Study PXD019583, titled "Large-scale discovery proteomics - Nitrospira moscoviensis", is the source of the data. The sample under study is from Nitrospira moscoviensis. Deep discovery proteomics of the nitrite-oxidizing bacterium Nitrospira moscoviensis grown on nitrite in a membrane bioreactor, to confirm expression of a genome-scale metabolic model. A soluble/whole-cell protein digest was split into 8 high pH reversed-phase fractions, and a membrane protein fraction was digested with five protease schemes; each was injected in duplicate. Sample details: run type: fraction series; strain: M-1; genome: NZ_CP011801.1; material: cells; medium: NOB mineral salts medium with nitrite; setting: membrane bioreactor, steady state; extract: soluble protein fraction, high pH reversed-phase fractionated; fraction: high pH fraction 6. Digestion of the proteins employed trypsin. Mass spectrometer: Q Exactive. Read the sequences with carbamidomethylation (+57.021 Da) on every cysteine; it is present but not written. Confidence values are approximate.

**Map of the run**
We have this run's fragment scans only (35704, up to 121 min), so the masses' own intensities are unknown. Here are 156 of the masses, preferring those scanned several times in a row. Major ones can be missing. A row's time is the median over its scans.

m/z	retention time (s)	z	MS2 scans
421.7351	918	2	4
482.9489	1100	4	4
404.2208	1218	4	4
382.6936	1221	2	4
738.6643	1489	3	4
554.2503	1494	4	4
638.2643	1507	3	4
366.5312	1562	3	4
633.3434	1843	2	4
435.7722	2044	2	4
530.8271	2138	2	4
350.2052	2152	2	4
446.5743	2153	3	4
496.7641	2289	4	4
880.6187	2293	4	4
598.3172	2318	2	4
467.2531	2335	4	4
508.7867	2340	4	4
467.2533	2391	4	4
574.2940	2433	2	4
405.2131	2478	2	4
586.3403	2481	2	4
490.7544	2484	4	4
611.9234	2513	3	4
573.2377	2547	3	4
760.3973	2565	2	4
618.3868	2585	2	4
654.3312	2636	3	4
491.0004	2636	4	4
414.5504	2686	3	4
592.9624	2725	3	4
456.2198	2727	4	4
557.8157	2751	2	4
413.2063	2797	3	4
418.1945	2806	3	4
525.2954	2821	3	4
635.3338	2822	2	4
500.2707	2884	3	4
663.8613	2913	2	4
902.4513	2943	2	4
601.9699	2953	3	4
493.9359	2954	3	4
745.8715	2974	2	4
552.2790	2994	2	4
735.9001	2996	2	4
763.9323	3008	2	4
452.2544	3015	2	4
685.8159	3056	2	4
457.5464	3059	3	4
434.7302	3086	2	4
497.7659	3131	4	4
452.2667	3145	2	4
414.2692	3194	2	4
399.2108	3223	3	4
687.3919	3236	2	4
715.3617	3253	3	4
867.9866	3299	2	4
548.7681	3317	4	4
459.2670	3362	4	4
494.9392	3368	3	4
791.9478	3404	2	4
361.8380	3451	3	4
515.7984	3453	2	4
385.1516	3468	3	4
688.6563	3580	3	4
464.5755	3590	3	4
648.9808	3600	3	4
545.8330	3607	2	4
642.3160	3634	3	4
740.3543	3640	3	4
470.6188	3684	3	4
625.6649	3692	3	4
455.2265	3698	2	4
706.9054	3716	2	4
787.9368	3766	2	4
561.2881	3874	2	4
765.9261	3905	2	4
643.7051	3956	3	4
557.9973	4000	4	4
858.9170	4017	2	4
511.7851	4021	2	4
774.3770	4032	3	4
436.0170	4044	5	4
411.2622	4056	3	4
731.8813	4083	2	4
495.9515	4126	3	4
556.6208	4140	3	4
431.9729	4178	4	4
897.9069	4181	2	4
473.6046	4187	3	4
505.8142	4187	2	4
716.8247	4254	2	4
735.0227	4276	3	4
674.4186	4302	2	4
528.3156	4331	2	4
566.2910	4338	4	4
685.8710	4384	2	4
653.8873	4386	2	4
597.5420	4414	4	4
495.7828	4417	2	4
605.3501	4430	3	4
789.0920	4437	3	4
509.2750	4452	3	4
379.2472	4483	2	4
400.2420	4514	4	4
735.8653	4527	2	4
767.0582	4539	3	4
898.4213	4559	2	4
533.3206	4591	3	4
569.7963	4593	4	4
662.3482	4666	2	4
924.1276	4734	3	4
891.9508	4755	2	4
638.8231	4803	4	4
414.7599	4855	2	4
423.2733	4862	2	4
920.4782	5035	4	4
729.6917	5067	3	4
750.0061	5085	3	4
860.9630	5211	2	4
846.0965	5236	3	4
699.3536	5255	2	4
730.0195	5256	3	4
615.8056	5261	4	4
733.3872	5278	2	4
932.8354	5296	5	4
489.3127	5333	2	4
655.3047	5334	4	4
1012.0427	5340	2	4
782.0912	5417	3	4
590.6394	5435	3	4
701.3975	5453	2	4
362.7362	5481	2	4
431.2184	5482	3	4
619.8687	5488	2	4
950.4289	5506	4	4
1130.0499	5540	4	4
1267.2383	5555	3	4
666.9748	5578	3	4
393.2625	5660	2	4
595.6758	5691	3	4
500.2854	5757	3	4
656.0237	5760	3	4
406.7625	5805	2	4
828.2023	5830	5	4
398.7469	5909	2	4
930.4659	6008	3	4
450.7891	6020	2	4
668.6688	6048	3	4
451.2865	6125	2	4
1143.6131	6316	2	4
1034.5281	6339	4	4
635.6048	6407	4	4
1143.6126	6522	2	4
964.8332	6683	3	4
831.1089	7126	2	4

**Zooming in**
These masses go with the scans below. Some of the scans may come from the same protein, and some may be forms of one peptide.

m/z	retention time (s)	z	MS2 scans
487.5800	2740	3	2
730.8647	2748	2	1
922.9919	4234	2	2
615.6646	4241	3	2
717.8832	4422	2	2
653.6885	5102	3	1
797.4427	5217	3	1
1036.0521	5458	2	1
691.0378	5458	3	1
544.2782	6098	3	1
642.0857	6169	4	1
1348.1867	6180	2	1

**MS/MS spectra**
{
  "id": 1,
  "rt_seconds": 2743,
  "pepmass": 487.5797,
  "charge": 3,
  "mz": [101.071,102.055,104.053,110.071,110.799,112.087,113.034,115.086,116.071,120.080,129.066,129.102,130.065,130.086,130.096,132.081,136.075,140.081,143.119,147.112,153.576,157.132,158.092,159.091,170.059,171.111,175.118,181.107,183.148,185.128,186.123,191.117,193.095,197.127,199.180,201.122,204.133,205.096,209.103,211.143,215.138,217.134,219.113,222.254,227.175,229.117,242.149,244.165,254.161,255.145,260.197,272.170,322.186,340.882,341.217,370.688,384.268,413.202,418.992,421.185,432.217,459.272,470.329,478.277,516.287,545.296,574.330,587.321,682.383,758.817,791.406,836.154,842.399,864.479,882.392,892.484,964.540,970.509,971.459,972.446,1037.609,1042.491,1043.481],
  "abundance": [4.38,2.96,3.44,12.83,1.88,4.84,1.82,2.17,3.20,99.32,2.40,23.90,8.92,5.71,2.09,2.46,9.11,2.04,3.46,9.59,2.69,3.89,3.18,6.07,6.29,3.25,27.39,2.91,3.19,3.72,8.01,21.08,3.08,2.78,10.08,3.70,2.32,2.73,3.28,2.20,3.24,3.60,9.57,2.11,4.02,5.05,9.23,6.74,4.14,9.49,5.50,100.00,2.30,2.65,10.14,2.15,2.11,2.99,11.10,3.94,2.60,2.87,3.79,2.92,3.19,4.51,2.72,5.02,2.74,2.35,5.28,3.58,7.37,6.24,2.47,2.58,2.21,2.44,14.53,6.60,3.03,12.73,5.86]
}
Ions assigned:
y1	175.118
y2	272.170
y5	587.321
b2	219.113
y1-NH3	158.092
y2-H2O	254.161
y2-NH3	255.145
a2	191.117
internal PL-CO	183.148
internal LS	201.122
internal PL	211.143
internal PLSD	413.202
E immonium	102.055
R-NH3 immonium	112.087
F immonium	120.080
Ranking:
1. FAECLRPLSDPR | probable

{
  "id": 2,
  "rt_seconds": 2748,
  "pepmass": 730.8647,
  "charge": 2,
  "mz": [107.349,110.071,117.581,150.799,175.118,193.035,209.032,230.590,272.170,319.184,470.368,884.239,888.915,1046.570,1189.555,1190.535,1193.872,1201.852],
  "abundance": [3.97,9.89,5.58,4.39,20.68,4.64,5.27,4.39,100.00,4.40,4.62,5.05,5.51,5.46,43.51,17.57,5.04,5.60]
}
Ions assigned:
y1	175.118
y2	272.170
b10	1189.555
Ranking:
1. FAECLRPLSDPR | possible

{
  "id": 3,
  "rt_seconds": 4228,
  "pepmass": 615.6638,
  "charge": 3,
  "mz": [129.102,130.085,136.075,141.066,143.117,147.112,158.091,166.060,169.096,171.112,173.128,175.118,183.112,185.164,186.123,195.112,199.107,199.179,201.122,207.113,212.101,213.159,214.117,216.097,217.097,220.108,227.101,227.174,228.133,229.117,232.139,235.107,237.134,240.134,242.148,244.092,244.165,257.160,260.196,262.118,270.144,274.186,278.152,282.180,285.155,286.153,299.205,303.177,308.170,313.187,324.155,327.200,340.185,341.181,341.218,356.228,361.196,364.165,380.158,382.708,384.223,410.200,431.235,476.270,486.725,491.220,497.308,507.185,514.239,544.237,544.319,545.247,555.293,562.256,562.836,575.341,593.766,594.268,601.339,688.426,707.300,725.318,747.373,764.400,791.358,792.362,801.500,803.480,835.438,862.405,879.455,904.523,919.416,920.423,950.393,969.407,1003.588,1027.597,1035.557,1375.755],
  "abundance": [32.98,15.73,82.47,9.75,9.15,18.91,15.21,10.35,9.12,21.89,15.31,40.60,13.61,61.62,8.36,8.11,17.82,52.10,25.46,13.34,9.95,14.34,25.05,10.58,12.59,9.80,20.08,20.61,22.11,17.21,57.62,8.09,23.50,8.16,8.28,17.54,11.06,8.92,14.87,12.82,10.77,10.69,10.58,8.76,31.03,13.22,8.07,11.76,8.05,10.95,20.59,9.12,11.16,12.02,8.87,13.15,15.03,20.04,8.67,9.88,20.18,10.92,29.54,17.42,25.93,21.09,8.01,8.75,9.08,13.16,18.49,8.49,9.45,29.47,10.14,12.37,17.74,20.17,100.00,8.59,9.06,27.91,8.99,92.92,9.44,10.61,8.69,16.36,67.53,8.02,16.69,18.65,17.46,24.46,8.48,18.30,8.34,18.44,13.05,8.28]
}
Ions assigned:
y1	175.118
y2	303.177
y3	431.235
y4	544.319
y5	601.339
y6	764.400
y6++	382.708
y7	835.438
y9	1035.557
b2	227.174
b3	341.218
y1-NH3	158.091
y2-NH3	286.153
y6-NH3	747.373
b9-H2O	879.455
a2	199.179
internal PTA	270.144
internal PTAA	341.181
Y immonium	136.075
Ranking:
1. IINEPTAASLAYGLQQR | confident

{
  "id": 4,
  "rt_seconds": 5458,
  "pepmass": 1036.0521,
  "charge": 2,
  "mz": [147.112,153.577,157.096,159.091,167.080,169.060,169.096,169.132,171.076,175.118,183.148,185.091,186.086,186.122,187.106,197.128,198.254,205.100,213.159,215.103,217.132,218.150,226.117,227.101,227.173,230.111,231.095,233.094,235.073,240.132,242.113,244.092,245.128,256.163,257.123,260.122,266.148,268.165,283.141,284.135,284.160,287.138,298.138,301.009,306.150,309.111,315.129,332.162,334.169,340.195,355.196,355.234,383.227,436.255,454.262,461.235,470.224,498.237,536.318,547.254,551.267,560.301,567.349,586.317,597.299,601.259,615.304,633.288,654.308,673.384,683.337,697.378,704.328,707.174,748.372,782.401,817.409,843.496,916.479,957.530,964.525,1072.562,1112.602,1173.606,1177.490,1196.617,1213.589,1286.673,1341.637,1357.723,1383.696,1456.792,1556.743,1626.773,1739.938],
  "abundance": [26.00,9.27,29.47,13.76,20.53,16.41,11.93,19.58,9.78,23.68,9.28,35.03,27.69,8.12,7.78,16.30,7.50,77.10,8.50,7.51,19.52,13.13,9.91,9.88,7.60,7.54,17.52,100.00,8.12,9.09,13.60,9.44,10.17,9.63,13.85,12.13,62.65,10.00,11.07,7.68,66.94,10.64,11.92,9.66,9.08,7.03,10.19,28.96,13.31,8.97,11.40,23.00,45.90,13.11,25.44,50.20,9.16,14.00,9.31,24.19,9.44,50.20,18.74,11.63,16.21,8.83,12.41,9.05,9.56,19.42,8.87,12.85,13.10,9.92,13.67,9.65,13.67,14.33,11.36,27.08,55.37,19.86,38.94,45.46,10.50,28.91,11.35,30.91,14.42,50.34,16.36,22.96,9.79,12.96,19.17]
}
Ions assigned:
y1	147.112
y2	218.150
y5	461.235
y6	560.301
y7	673.384
y9	843.496
y10	957.530
y11	1072.562
y12	1173.606
y14	1357.723
y15	1456.792
y18	1739.938
b2	233.094
b3	332.162
b5-H2O	498.237
b6-H2O	597.299
a2	205.100
internal GDA	244.092
internal VPS-H2O	266.148
internal VPS	284.160
internal GDAA	315.129
internal VPSV	383.227
internal PSVVA	454.262
internal PSVVAL	567.349
Ranking:
1. TMVPSVVALTDNGLIVGDAAK | confident

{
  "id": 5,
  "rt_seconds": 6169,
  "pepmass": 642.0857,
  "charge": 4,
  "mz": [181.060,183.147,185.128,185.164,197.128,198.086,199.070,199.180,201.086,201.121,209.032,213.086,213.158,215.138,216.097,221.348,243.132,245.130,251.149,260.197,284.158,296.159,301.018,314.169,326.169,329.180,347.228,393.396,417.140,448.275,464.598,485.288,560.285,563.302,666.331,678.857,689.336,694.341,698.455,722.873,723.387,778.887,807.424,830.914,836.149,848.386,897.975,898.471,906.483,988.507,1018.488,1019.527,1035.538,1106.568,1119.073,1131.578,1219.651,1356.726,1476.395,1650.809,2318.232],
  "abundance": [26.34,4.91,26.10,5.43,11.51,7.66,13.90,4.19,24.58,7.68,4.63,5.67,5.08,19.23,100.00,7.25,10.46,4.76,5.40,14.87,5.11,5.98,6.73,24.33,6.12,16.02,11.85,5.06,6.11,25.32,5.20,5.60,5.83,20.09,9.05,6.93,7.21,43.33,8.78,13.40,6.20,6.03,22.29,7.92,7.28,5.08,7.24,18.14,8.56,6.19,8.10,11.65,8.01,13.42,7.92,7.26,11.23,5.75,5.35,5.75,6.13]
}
Ions assigned:
y2	260.197
y3	347.228
y4	448.275
y5	563.302
y6	694.341
y7	807.424
y8	906.483
y9	1035.538
y10	1106.568
y11	1219.651
y12	1356.726
y12++	678.857
y16++	897.975
y20++	1119.073
b2	216.097
b3	329.180
b2-H2O	198.086
b2-NH3	199.070
internal IA	185.128
internal VL-CO	185.164
internal AE	201.086
internal TV	201.121
internal VL	213.158
internal EL-CO	215.138
internal EL	243.132
internal LM	245.130
internal HL	251.149
internal IAE-H2O	296.159
internal IAE	314.169
Ranking:
1. SQIAELETVTHHLAEVLMDTSLK | confident

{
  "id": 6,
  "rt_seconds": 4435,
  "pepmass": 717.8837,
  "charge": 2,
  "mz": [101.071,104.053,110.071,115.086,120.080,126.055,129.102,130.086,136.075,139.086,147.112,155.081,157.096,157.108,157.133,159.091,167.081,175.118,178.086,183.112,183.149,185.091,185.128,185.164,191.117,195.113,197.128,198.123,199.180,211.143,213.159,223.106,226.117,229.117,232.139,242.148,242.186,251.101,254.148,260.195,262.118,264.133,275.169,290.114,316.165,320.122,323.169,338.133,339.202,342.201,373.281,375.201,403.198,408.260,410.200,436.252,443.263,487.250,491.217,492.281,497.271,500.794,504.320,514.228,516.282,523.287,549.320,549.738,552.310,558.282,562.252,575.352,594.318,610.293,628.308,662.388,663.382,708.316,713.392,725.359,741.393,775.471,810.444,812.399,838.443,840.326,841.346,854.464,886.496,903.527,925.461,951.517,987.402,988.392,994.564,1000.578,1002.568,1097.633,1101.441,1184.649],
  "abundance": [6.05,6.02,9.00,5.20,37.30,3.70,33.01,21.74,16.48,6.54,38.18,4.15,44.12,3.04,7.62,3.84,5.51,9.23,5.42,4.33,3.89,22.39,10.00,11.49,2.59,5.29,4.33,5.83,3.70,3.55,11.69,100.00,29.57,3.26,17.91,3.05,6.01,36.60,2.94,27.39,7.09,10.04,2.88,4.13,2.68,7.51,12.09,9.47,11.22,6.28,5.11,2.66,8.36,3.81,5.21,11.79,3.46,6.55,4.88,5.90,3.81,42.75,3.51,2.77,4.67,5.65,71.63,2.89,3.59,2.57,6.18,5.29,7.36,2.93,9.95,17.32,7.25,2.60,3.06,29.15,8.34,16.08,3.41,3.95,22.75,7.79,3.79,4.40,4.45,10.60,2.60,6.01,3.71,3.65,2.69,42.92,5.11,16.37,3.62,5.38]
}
Ions assigned:
y1	147.112
y2	260.195
y3	373.281
y4	504.320
y5	575.352
y6	662.388
y7	775.471
y8	903.527
y9	1000.578
y9++	500.794
y10	1097.633
y10++	549.320
b2	251.101
b3	338.133
y1-H2O	129.102
y1-NH3	130.086
y2-H2O	242.186
y8-NH3	886.496
y8-H2O++	443.263
y9-NH3++	492.281
b3-H2O	320.122
b5-H2O	514.228
a2	223.106
internal SP-CO	157.096
internal SP-H2O	167.081
internal SP	185.091
internal PP	195.113
internal PQ-CO	198.123
internal PQ	226.117
internal QI	242.148
internal SAM	290.114
internal AMI	316.165
internal PPQ	323.169
internal PQI	339.202
internal ISAM	403.198
internal SPPQ	410.200
internal PPQI	436.252
internal PQISA	497.271
internal PPQIS	523.287
internal PPQISA	594.318
internal PQISAM	628.308
Q immonium	101.071
M immonium	104.053
Y immonium	136.075
Ranking:
1. SYSPPQISAMILK | confident

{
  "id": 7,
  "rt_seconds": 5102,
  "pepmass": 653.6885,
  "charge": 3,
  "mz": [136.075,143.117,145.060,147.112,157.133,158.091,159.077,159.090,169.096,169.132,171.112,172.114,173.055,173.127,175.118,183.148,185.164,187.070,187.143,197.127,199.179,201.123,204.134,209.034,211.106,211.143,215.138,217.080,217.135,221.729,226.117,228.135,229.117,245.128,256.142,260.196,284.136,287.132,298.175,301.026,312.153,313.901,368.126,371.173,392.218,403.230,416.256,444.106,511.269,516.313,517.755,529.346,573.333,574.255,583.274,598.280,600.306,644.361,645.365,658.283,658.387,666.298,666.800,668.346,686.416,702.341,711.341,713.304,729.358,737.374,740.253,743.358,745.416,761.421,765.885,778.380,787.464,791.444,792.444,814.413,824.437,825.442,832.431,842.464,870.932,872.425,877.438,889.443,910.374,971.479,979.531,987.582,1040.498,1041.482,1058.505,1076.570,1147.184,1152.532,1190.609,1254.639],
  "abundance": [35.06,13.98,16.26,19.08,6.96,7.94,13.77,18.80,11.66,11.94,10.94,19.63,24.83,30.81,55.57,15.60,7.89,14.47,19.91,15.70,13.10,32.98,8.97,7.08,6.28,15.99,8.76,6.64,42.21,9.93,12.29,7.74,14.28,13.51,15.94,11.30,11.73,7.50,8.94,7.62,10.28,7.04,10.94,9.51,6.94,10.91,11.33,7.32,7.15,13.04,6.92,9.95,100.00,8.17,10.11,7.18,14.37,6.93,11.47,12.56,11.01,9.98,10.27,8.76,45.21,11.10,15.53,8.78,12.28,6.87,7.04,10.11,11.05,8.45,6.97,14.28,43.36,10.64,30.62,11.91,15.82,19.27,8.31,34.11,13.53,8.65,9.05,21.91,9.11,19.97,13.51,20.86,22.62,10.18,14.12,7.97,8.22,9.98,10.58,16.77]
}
Ions assigned:
y1	175.118
y3	403.230
y4	516.313
y5	573.333
y6	686.416
y7	787.464
y9	987.582
b2	229.117
b6	729.358
b8	971.479
b9	1058.505
y1-NH3	158.091
y2-NH3	287.132
b2-H2O	211.106
b3-H2O	312.153
b5-H2O	583.274
b6-H2O	711.341
b9-H2O	1040.498
b9-NH3	1041.482
b11-H2O	1254.639
a2	201.123
precursor++	979.531
Ranking:
1. EVTRDQLESLTIGLVER via the M+1 peak | confident

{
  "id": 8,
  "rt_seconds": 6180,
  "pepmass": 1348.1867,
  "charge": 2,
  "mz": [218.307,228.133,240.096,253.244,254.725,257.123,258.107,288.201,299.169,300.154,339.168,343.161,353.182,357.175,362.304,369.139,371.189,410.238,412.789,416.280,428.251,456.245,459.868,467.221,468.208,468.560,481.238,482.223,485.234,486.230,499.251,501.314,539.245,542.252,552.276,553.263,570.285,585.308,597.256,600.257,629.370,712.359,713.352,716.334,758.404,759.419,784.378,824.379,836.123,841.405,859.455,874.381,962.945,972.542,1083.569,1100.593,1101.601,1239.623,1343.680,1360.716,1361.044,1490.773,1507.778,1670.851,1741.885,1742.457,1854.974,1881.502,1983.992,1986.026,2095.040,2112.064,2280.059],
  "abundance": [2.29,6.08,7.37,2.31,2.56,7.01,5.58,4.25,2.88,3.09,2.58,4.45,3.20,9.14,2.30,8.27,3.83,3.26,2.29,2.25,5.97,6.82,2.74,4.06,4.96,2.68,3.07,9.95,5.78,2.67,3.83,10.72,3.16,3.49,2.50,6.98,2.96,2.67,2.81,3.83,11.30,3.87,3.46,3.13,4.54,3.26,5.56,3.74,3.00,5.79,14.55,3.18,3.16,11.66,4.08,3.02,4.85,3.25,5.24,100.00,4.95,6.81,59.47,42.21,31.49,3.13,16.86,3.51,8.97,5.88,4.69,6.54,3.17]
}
Ions assigned:
y2	288.201
y5	501.314
y6	629.370
y7	758.404
y8	859.455
y9	972.542
y10	1100.593
y12	1360.716
y13	1507.778
y14	1670.851
y15	1741.885
y16	1854.974
y17	1983.992
y18	2112.064
b4	357.175
b5	456.245
b7	712.359
b8	841.405
y10-NH3	1083.569
y12-NH3	1343.680
y13-NH3	1490.773
y18-NH3	2095.040
b4-H2O	339.168
b8-NH3	824.379
a5	428.251
internal VQ	228.133
internal QE-H2O	240.096
internal QQ	257.123
internal QE	258.107
internal LAD	300.154
internal DVQ	343.161
internal QEL-H2O	353.182
internal QEL	371.189
internal VQQE	485.234
internal QQEL	499.251
Ranking:
1. GLADVQQELAYFPYQLTEQGGVIR | confident

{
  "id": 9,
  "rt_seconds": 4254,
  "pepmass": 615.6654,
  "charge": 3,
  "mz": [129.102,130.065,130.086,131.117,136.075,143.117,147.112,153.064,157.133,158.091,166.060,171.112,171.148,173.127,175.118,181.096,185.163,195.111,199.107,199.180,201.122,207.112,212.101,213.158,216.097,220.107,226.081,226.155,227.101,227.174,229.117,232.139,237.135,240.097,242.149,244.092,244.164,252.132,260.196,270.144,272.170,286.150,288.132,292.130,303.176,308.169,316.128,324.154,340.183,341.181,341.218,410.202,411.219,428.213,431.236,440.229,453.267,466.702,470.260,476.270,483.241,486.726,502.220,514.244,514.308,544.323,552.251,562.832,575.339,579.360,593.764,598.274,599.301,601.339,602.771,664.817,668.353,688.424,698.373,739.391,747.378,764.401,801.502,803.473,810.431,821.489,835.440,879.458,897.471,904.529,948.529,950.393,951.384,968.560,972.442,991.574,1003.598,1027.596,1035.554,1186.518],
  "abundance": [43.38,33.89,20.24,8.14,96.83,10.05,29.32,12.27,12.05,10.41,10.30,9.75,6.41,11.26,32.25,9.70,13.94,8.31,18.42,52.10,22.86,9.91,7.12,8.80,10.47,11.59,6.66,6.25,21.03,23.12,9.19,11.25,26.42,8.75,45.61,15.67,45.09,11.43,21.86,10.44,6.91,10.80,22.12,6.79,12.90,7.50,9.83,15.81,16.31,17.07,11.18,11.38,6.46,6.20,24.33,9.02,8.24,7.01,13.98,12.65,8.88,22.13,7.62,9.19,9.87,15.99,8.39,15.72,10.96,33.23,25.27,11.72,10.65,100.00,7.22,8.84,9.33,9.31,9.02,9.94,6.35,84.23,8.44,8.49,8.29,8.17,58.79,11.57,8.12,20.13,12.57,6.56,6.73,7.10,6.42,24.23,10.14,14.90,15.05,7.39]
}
Same precursor as scan 3 and at about the same time. Shared peaks include scan 3's y1, y2, y3, y4, y5, y6, y7 and y9.
Ions assigned:
y1	175.118
y2	303.176
y3	431.236
y4	544.323
y5	601.339
y6	764.401
y7	835.440
y8	948.529
y9	1035.554
b2	227.174
b3	341.218
b4	470.260
b6	668.353
b7	739.391
b8	810.431
b9	897.471
y1-NH3	158.091
y2-NH3	286.150
y6-NH3	747.378
b9-H2O	879.458
a2	199.180
internal PTA-H2O	252.132
internal PTA	270.144
internal AYG	292.130
internal PTAA	341.181
internal PTAAS	428.213
Y immonium	136.075
Ranking:
1. IINEPTAASLAYGLQQR | confident

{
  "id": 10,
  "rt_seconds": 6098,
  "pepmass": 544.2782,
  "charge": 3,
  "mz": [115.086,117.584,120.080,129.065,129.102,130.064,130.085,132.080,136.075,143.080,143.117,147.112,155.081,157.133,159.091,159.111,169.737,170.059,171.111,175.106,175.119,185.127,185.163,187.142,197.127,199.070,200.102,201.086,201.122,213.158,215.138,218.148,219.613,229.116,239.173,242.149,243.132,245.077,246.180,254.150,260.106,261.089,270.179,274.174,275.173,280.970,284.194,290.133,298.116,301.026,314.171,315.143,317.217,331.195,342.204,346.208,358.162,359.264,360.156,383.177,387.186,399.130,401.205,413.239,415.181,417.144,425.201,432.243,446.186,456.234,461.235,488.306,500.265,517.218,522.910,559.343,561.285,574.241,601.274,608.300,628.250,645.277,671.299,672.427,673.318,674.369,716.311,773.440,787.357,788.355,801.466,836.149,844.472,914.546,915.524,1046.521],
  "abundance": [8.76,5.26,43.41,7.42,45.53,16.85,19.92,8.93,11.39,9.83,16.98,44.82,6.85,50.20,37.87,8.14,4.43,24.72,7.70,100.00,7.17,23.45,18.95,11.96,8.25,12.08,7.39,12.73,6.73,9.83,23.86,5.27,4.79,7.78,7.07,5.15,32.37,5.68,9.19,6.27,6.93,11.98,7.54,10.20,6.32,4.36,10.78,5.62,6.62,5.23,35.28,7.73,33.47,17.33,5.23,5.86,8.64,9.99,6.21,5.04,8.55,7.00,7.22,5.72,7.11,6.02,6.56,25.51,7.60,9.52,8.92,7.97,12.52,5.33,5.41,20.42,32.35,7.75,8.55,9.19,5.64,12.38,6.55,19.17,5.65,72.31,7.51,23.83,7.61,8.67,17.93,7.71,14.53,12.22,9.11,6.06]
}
Ions assigned:
y1	147.112
y3	317.217
y3++	159.111
y4	432.243
y5	561.285
y6	674.369
y7	773.440
y8	844.472
b2	129.065
b3	260.106
b4	446.186
b5	574.241
b6	645.277
b7	716.311
b8	787.357
y1-H2O	129.102
y1-NH3	130.085
b6-NH3	628.250
internal AAV	242.149
internal AVL	284.194
internal LED	358.162
internal AVLE	413.239
internal LEDG	415.181
internal MWQA	517.218
W immonium	159.091
Ranking:
1. AGMWQAAAAVLEDGLK | confident
Probably mixed in: AIESMSVLELAELVK (3+, m/z 544.63): b2 185.127, y2 246.180, b3 314.171, y3 359.264, y4 488.306, y5 559.343, y6 672.427, y7 801.466, y8 914.546

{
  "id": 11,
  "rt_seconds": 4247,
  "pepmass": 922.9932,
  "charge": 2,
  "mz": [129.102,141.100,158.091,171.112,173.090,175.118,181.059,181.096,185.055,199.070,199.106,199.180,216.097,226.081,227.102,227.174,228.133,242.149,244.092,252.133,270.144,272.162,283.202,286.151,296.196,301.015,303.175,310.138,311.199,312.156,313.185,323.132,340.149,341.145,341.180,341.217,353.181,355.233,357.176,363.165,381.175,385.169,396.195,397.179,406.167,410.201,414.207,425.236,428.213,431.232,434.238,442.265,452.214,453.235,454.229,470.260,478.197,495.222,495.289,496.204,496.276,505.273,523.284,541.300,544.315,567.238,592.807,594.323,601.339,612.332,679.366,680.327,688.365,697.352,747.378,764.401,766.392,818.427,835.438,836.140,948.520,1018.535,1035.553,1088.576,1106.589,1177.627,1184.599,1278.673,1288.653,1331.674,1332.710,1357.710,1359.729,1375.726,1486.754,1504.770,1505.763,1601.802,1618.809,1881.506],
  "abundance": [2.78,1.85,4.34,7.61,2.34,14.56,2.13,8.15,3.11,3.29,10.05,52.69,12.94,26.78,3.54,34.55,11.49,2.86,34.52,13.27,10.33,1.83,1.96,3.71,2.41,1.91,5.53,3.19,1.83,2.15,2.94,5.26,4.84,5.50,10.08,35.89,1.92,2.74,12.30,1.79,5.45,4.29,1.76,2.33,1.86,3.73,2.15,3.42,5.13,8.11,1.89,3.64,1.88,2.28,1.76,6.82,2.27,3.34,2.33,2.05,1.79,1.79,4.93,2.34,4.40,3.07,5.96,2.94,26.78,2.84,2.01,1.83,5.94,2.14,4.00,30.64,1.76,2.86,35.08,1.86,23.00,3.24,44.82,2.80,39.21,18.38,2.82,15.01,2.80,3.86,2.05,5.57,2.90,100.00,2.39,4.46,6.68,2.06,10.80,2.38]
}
Same neutral mass as scan 3, in a different charge state and at about the same time. Shared peaks include that scan's y1, y2, y3, y4, y5, y6, y7 and y9.
Ions assigned:
y1	175.118
y2	303.175
y3	431.232
y4	544.315
y5	601.339
y6	764.401
y7	835.438
y8	948.520
y9	1035.553
y10	1106.589
y11	1177.627
y12	1278.673
y13	1375.726
y13++	688.365
y14	1504.770
y15	1618.809
b2	227.174
b3	341.217
b4	470.260
y1-NH3	158.091
y2-NH3	286.151
y3-NH3	414.207
y6-NH3	747.378
y9-NH3	1018.535
y10-H2O	1088.576
y13-H2O	1357.710
y13-H2O++	679.366
y14-H2O	1486.754
b4-NH3	453.235
a2	199.180
a4	442.265
internal GL	171.112
internal TA	173.090
internal PT-H2O	181.096
internal PT	199.106
internal NE-CO	216.097
internal NE-H2O	226.081
internal EP	227.102
internal IN	228.133
internal LQ	242.149
internal NE	244.092
internal PTA-H2O	252.133
internal PTA	270.144
internal NEP-H2O	323.132
internal NEP	341.145
internal PTAA	341.180
internal INE	357.176
internal PTAAS	428.213
internal INEP	454.229
y14 isotope	1505.763
Ranking:
1. IINEPTAASLAYGLQQR | confident

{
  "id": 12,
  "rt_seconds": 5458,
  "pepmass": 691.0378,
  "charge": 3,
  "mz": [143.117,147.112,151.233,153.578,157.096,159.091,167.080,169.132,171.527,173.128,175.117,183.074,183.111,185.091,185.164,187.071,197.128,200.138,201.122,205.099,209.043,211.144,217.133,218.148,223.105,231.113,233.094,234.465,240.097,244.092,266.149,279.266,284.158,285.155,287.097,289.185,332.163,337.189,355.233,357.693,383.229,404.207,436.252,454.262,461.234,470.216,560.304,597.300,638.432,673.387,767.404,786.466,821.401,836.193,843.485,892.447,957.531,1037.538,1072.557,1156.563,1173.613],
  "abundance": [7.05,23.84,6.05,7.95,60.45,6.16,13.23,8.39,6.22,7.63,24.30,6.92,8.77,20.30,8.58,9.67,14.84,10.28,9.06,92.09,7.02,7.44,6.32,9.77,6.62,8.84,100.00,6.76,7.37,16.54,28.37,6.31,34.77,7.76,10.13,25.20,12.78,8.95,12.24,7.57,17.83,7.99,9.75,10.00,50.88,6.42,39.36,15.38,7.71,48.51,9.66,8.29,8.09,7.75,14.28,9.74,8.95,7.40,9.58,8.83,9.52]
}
The same neutral mass as scan 4, in a different charge state and at about the same time. Recurring here: scan 4's y2, y5, y6, y7, y9, y10, y11 and y12.
Ions assigned:
y1	147.112
y2	218.148
y3	289.185
y4	404.207
y5	461.234
y6	560.304
y7	673.387
y8	786.466
y9	843.485
y10	957.531
y11	1072.557
y12	1173.613
b2	233.094
b3	332.163
y2-H2O	200.138
y2-NH3	201.122
y12-NH3	1156.563
b6-H2O	597.300
b8-H2O	767.404
a2	205.099
internal VG	157.096
internal PS-H2O	167.080
internal VP-CO	169.132
internal PS	185.091
internal DA	187.071
internal VP	197.128
internal MV	231.113
internal GDA	244.092
internal VPS-H2O	266.149
internal VPS	284.158
internal NGL	285.155
internal DNG	287.097
internal VPSV	383.229
internal PSVVA	454.262
Ranking:
1. TMVPSVVALTDNGLIVGDAAK | confident

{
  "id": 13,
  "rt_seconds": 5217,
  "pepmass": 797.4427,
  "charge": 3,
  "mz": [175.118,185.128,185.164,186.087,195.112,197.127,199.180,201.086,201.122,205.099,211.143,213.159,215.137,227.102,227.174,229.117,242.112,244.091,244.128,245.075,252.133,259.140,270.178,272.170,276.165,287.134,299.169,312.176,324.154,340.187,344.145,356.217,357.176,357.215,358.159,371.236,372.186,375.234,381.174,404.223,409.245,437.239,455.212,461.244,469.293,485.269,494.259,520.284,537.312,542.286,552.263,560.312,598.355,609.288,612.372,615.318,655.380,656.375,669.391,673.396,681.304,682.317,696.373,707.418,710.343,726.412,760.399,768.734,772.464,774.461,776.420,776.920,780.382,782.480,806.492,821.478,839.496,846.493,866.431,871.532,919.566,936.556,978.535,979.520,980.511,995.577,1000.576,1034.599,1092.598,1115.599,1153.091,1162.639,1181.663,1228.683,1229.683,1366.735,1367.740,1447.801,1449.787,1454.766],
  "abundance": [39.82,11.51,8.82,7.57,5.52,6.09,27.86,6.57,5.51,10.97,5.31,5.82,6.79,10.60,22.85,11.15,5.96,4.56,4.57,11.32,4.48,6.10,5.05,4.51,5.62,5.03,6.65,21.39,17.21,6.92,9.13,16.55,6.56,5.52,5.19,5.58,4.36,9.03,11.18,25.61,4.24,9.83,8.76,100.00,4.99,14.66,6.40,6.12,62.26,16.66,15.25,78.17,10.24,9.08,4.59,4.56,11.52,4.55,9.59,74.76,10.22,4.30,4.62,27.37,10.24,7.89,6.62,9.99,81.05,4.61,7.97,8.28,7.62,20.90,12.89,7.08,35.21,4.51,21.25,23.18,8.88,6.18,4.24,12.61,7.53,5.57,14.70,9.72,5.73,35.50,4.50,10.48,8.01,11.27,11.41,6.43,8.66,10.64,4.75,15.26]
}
Ions assigned:
y1	175.118
y2	276.165
y4	404.223
y5	461.244
y6	560.312
y7	673.396
y8	772.464
y9	871.532
y10	1000.576
y11	1115.599
y12	1228.683
y14	1454.766
y15++	776.420
b2	185.128
b6	612.372
b7	669.391
b8	782.480
b9	839.496
b10	936.556
b12	1162.639
b15++	760.399
y2-NH3	259.140
y7-H2O	655.380
y7-NH3	656.375
b9-H2O	821.478
internal VL-CO	185.164
internal GGA	186.087
internal PP	195.112
internal ID-CO	201.122
internal VL	213.159
internal PE	227.102
internal ID	229.117
internal DAG	244.091
internal KD	244.128
internal DE	245.075
internal GPP	252.133
internal LVG	270.178
internal GGAT	287.134
internal AGLG	299.169
internal PPE	324.154
internal PEI	340.187
internal DEV	344.145
internal DAGL	357.176
internal EID	358.159
internal KDAG	372.186
internal GPPE	381.174
internal PPEI	437.239
internal PEID	455.212
internal PPEID	552.263
internal PPEIDE	681.304
y15++ isotope	776.920
y12 isotope	1229.683
Ranking:
1. LALKDAGLGPPEIDEVVLVGGATR | confident

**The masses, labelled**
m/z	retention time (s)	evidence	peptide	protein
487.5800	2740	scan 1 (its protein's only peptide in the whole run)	FAECLRPLSDPR	SAM-dependent methyltransferase (A0A0K2G7S4) (rests on one peptide)
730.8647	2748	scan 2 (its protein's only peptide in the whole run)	FAECLRPLSDPR (uncertain)	SAM-dependent methyltransferase (A0A0K2G7S4), if the peptide is right (rests on one peptide)
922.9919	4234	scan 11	IINEPTAASLAYGLQQR	dnaK
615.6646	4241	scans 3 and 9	IINEPTAASLAYGLQQR	dnaK
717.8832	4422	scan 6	SYSPPQISAMILK	dnaK
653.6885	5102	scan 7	EVTRDQLESLTIGLVER via the M+1 peak	dnaK
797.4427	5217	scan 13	LALKDAGLGPPEIDEVVLVGGATR	dnaK
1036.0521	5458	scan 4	TMVPSVVALTDNGLIVGDAAK	dnaK
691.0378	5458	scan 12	TMVPSVVALTDNGLIVGDAAK	dnaK
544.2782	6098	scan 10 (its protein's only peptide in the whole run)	AGMWQAAAAVLEDGLK	Uncharacterized protein (A0A0K2GC19) (rests on one peptide)
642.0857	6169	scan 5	SQIAELETVTHHLAEVLMDTSLK	dnaK
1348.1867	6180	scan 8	GLADVQQELAYFPYQLTEQGGVIR	dnaK

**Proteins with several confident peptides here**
- Scans 3, 4, 5, 6, 7, 8, 9, 11, 12 and 13: 7 peptides of Chaperone protein DnaK (dnaK, A0A0K2GIK4). These scans cover residues 34-54, 75-98, 105-117, 164-180, 286-302, 309-332 and 572-594 of its 606 residues.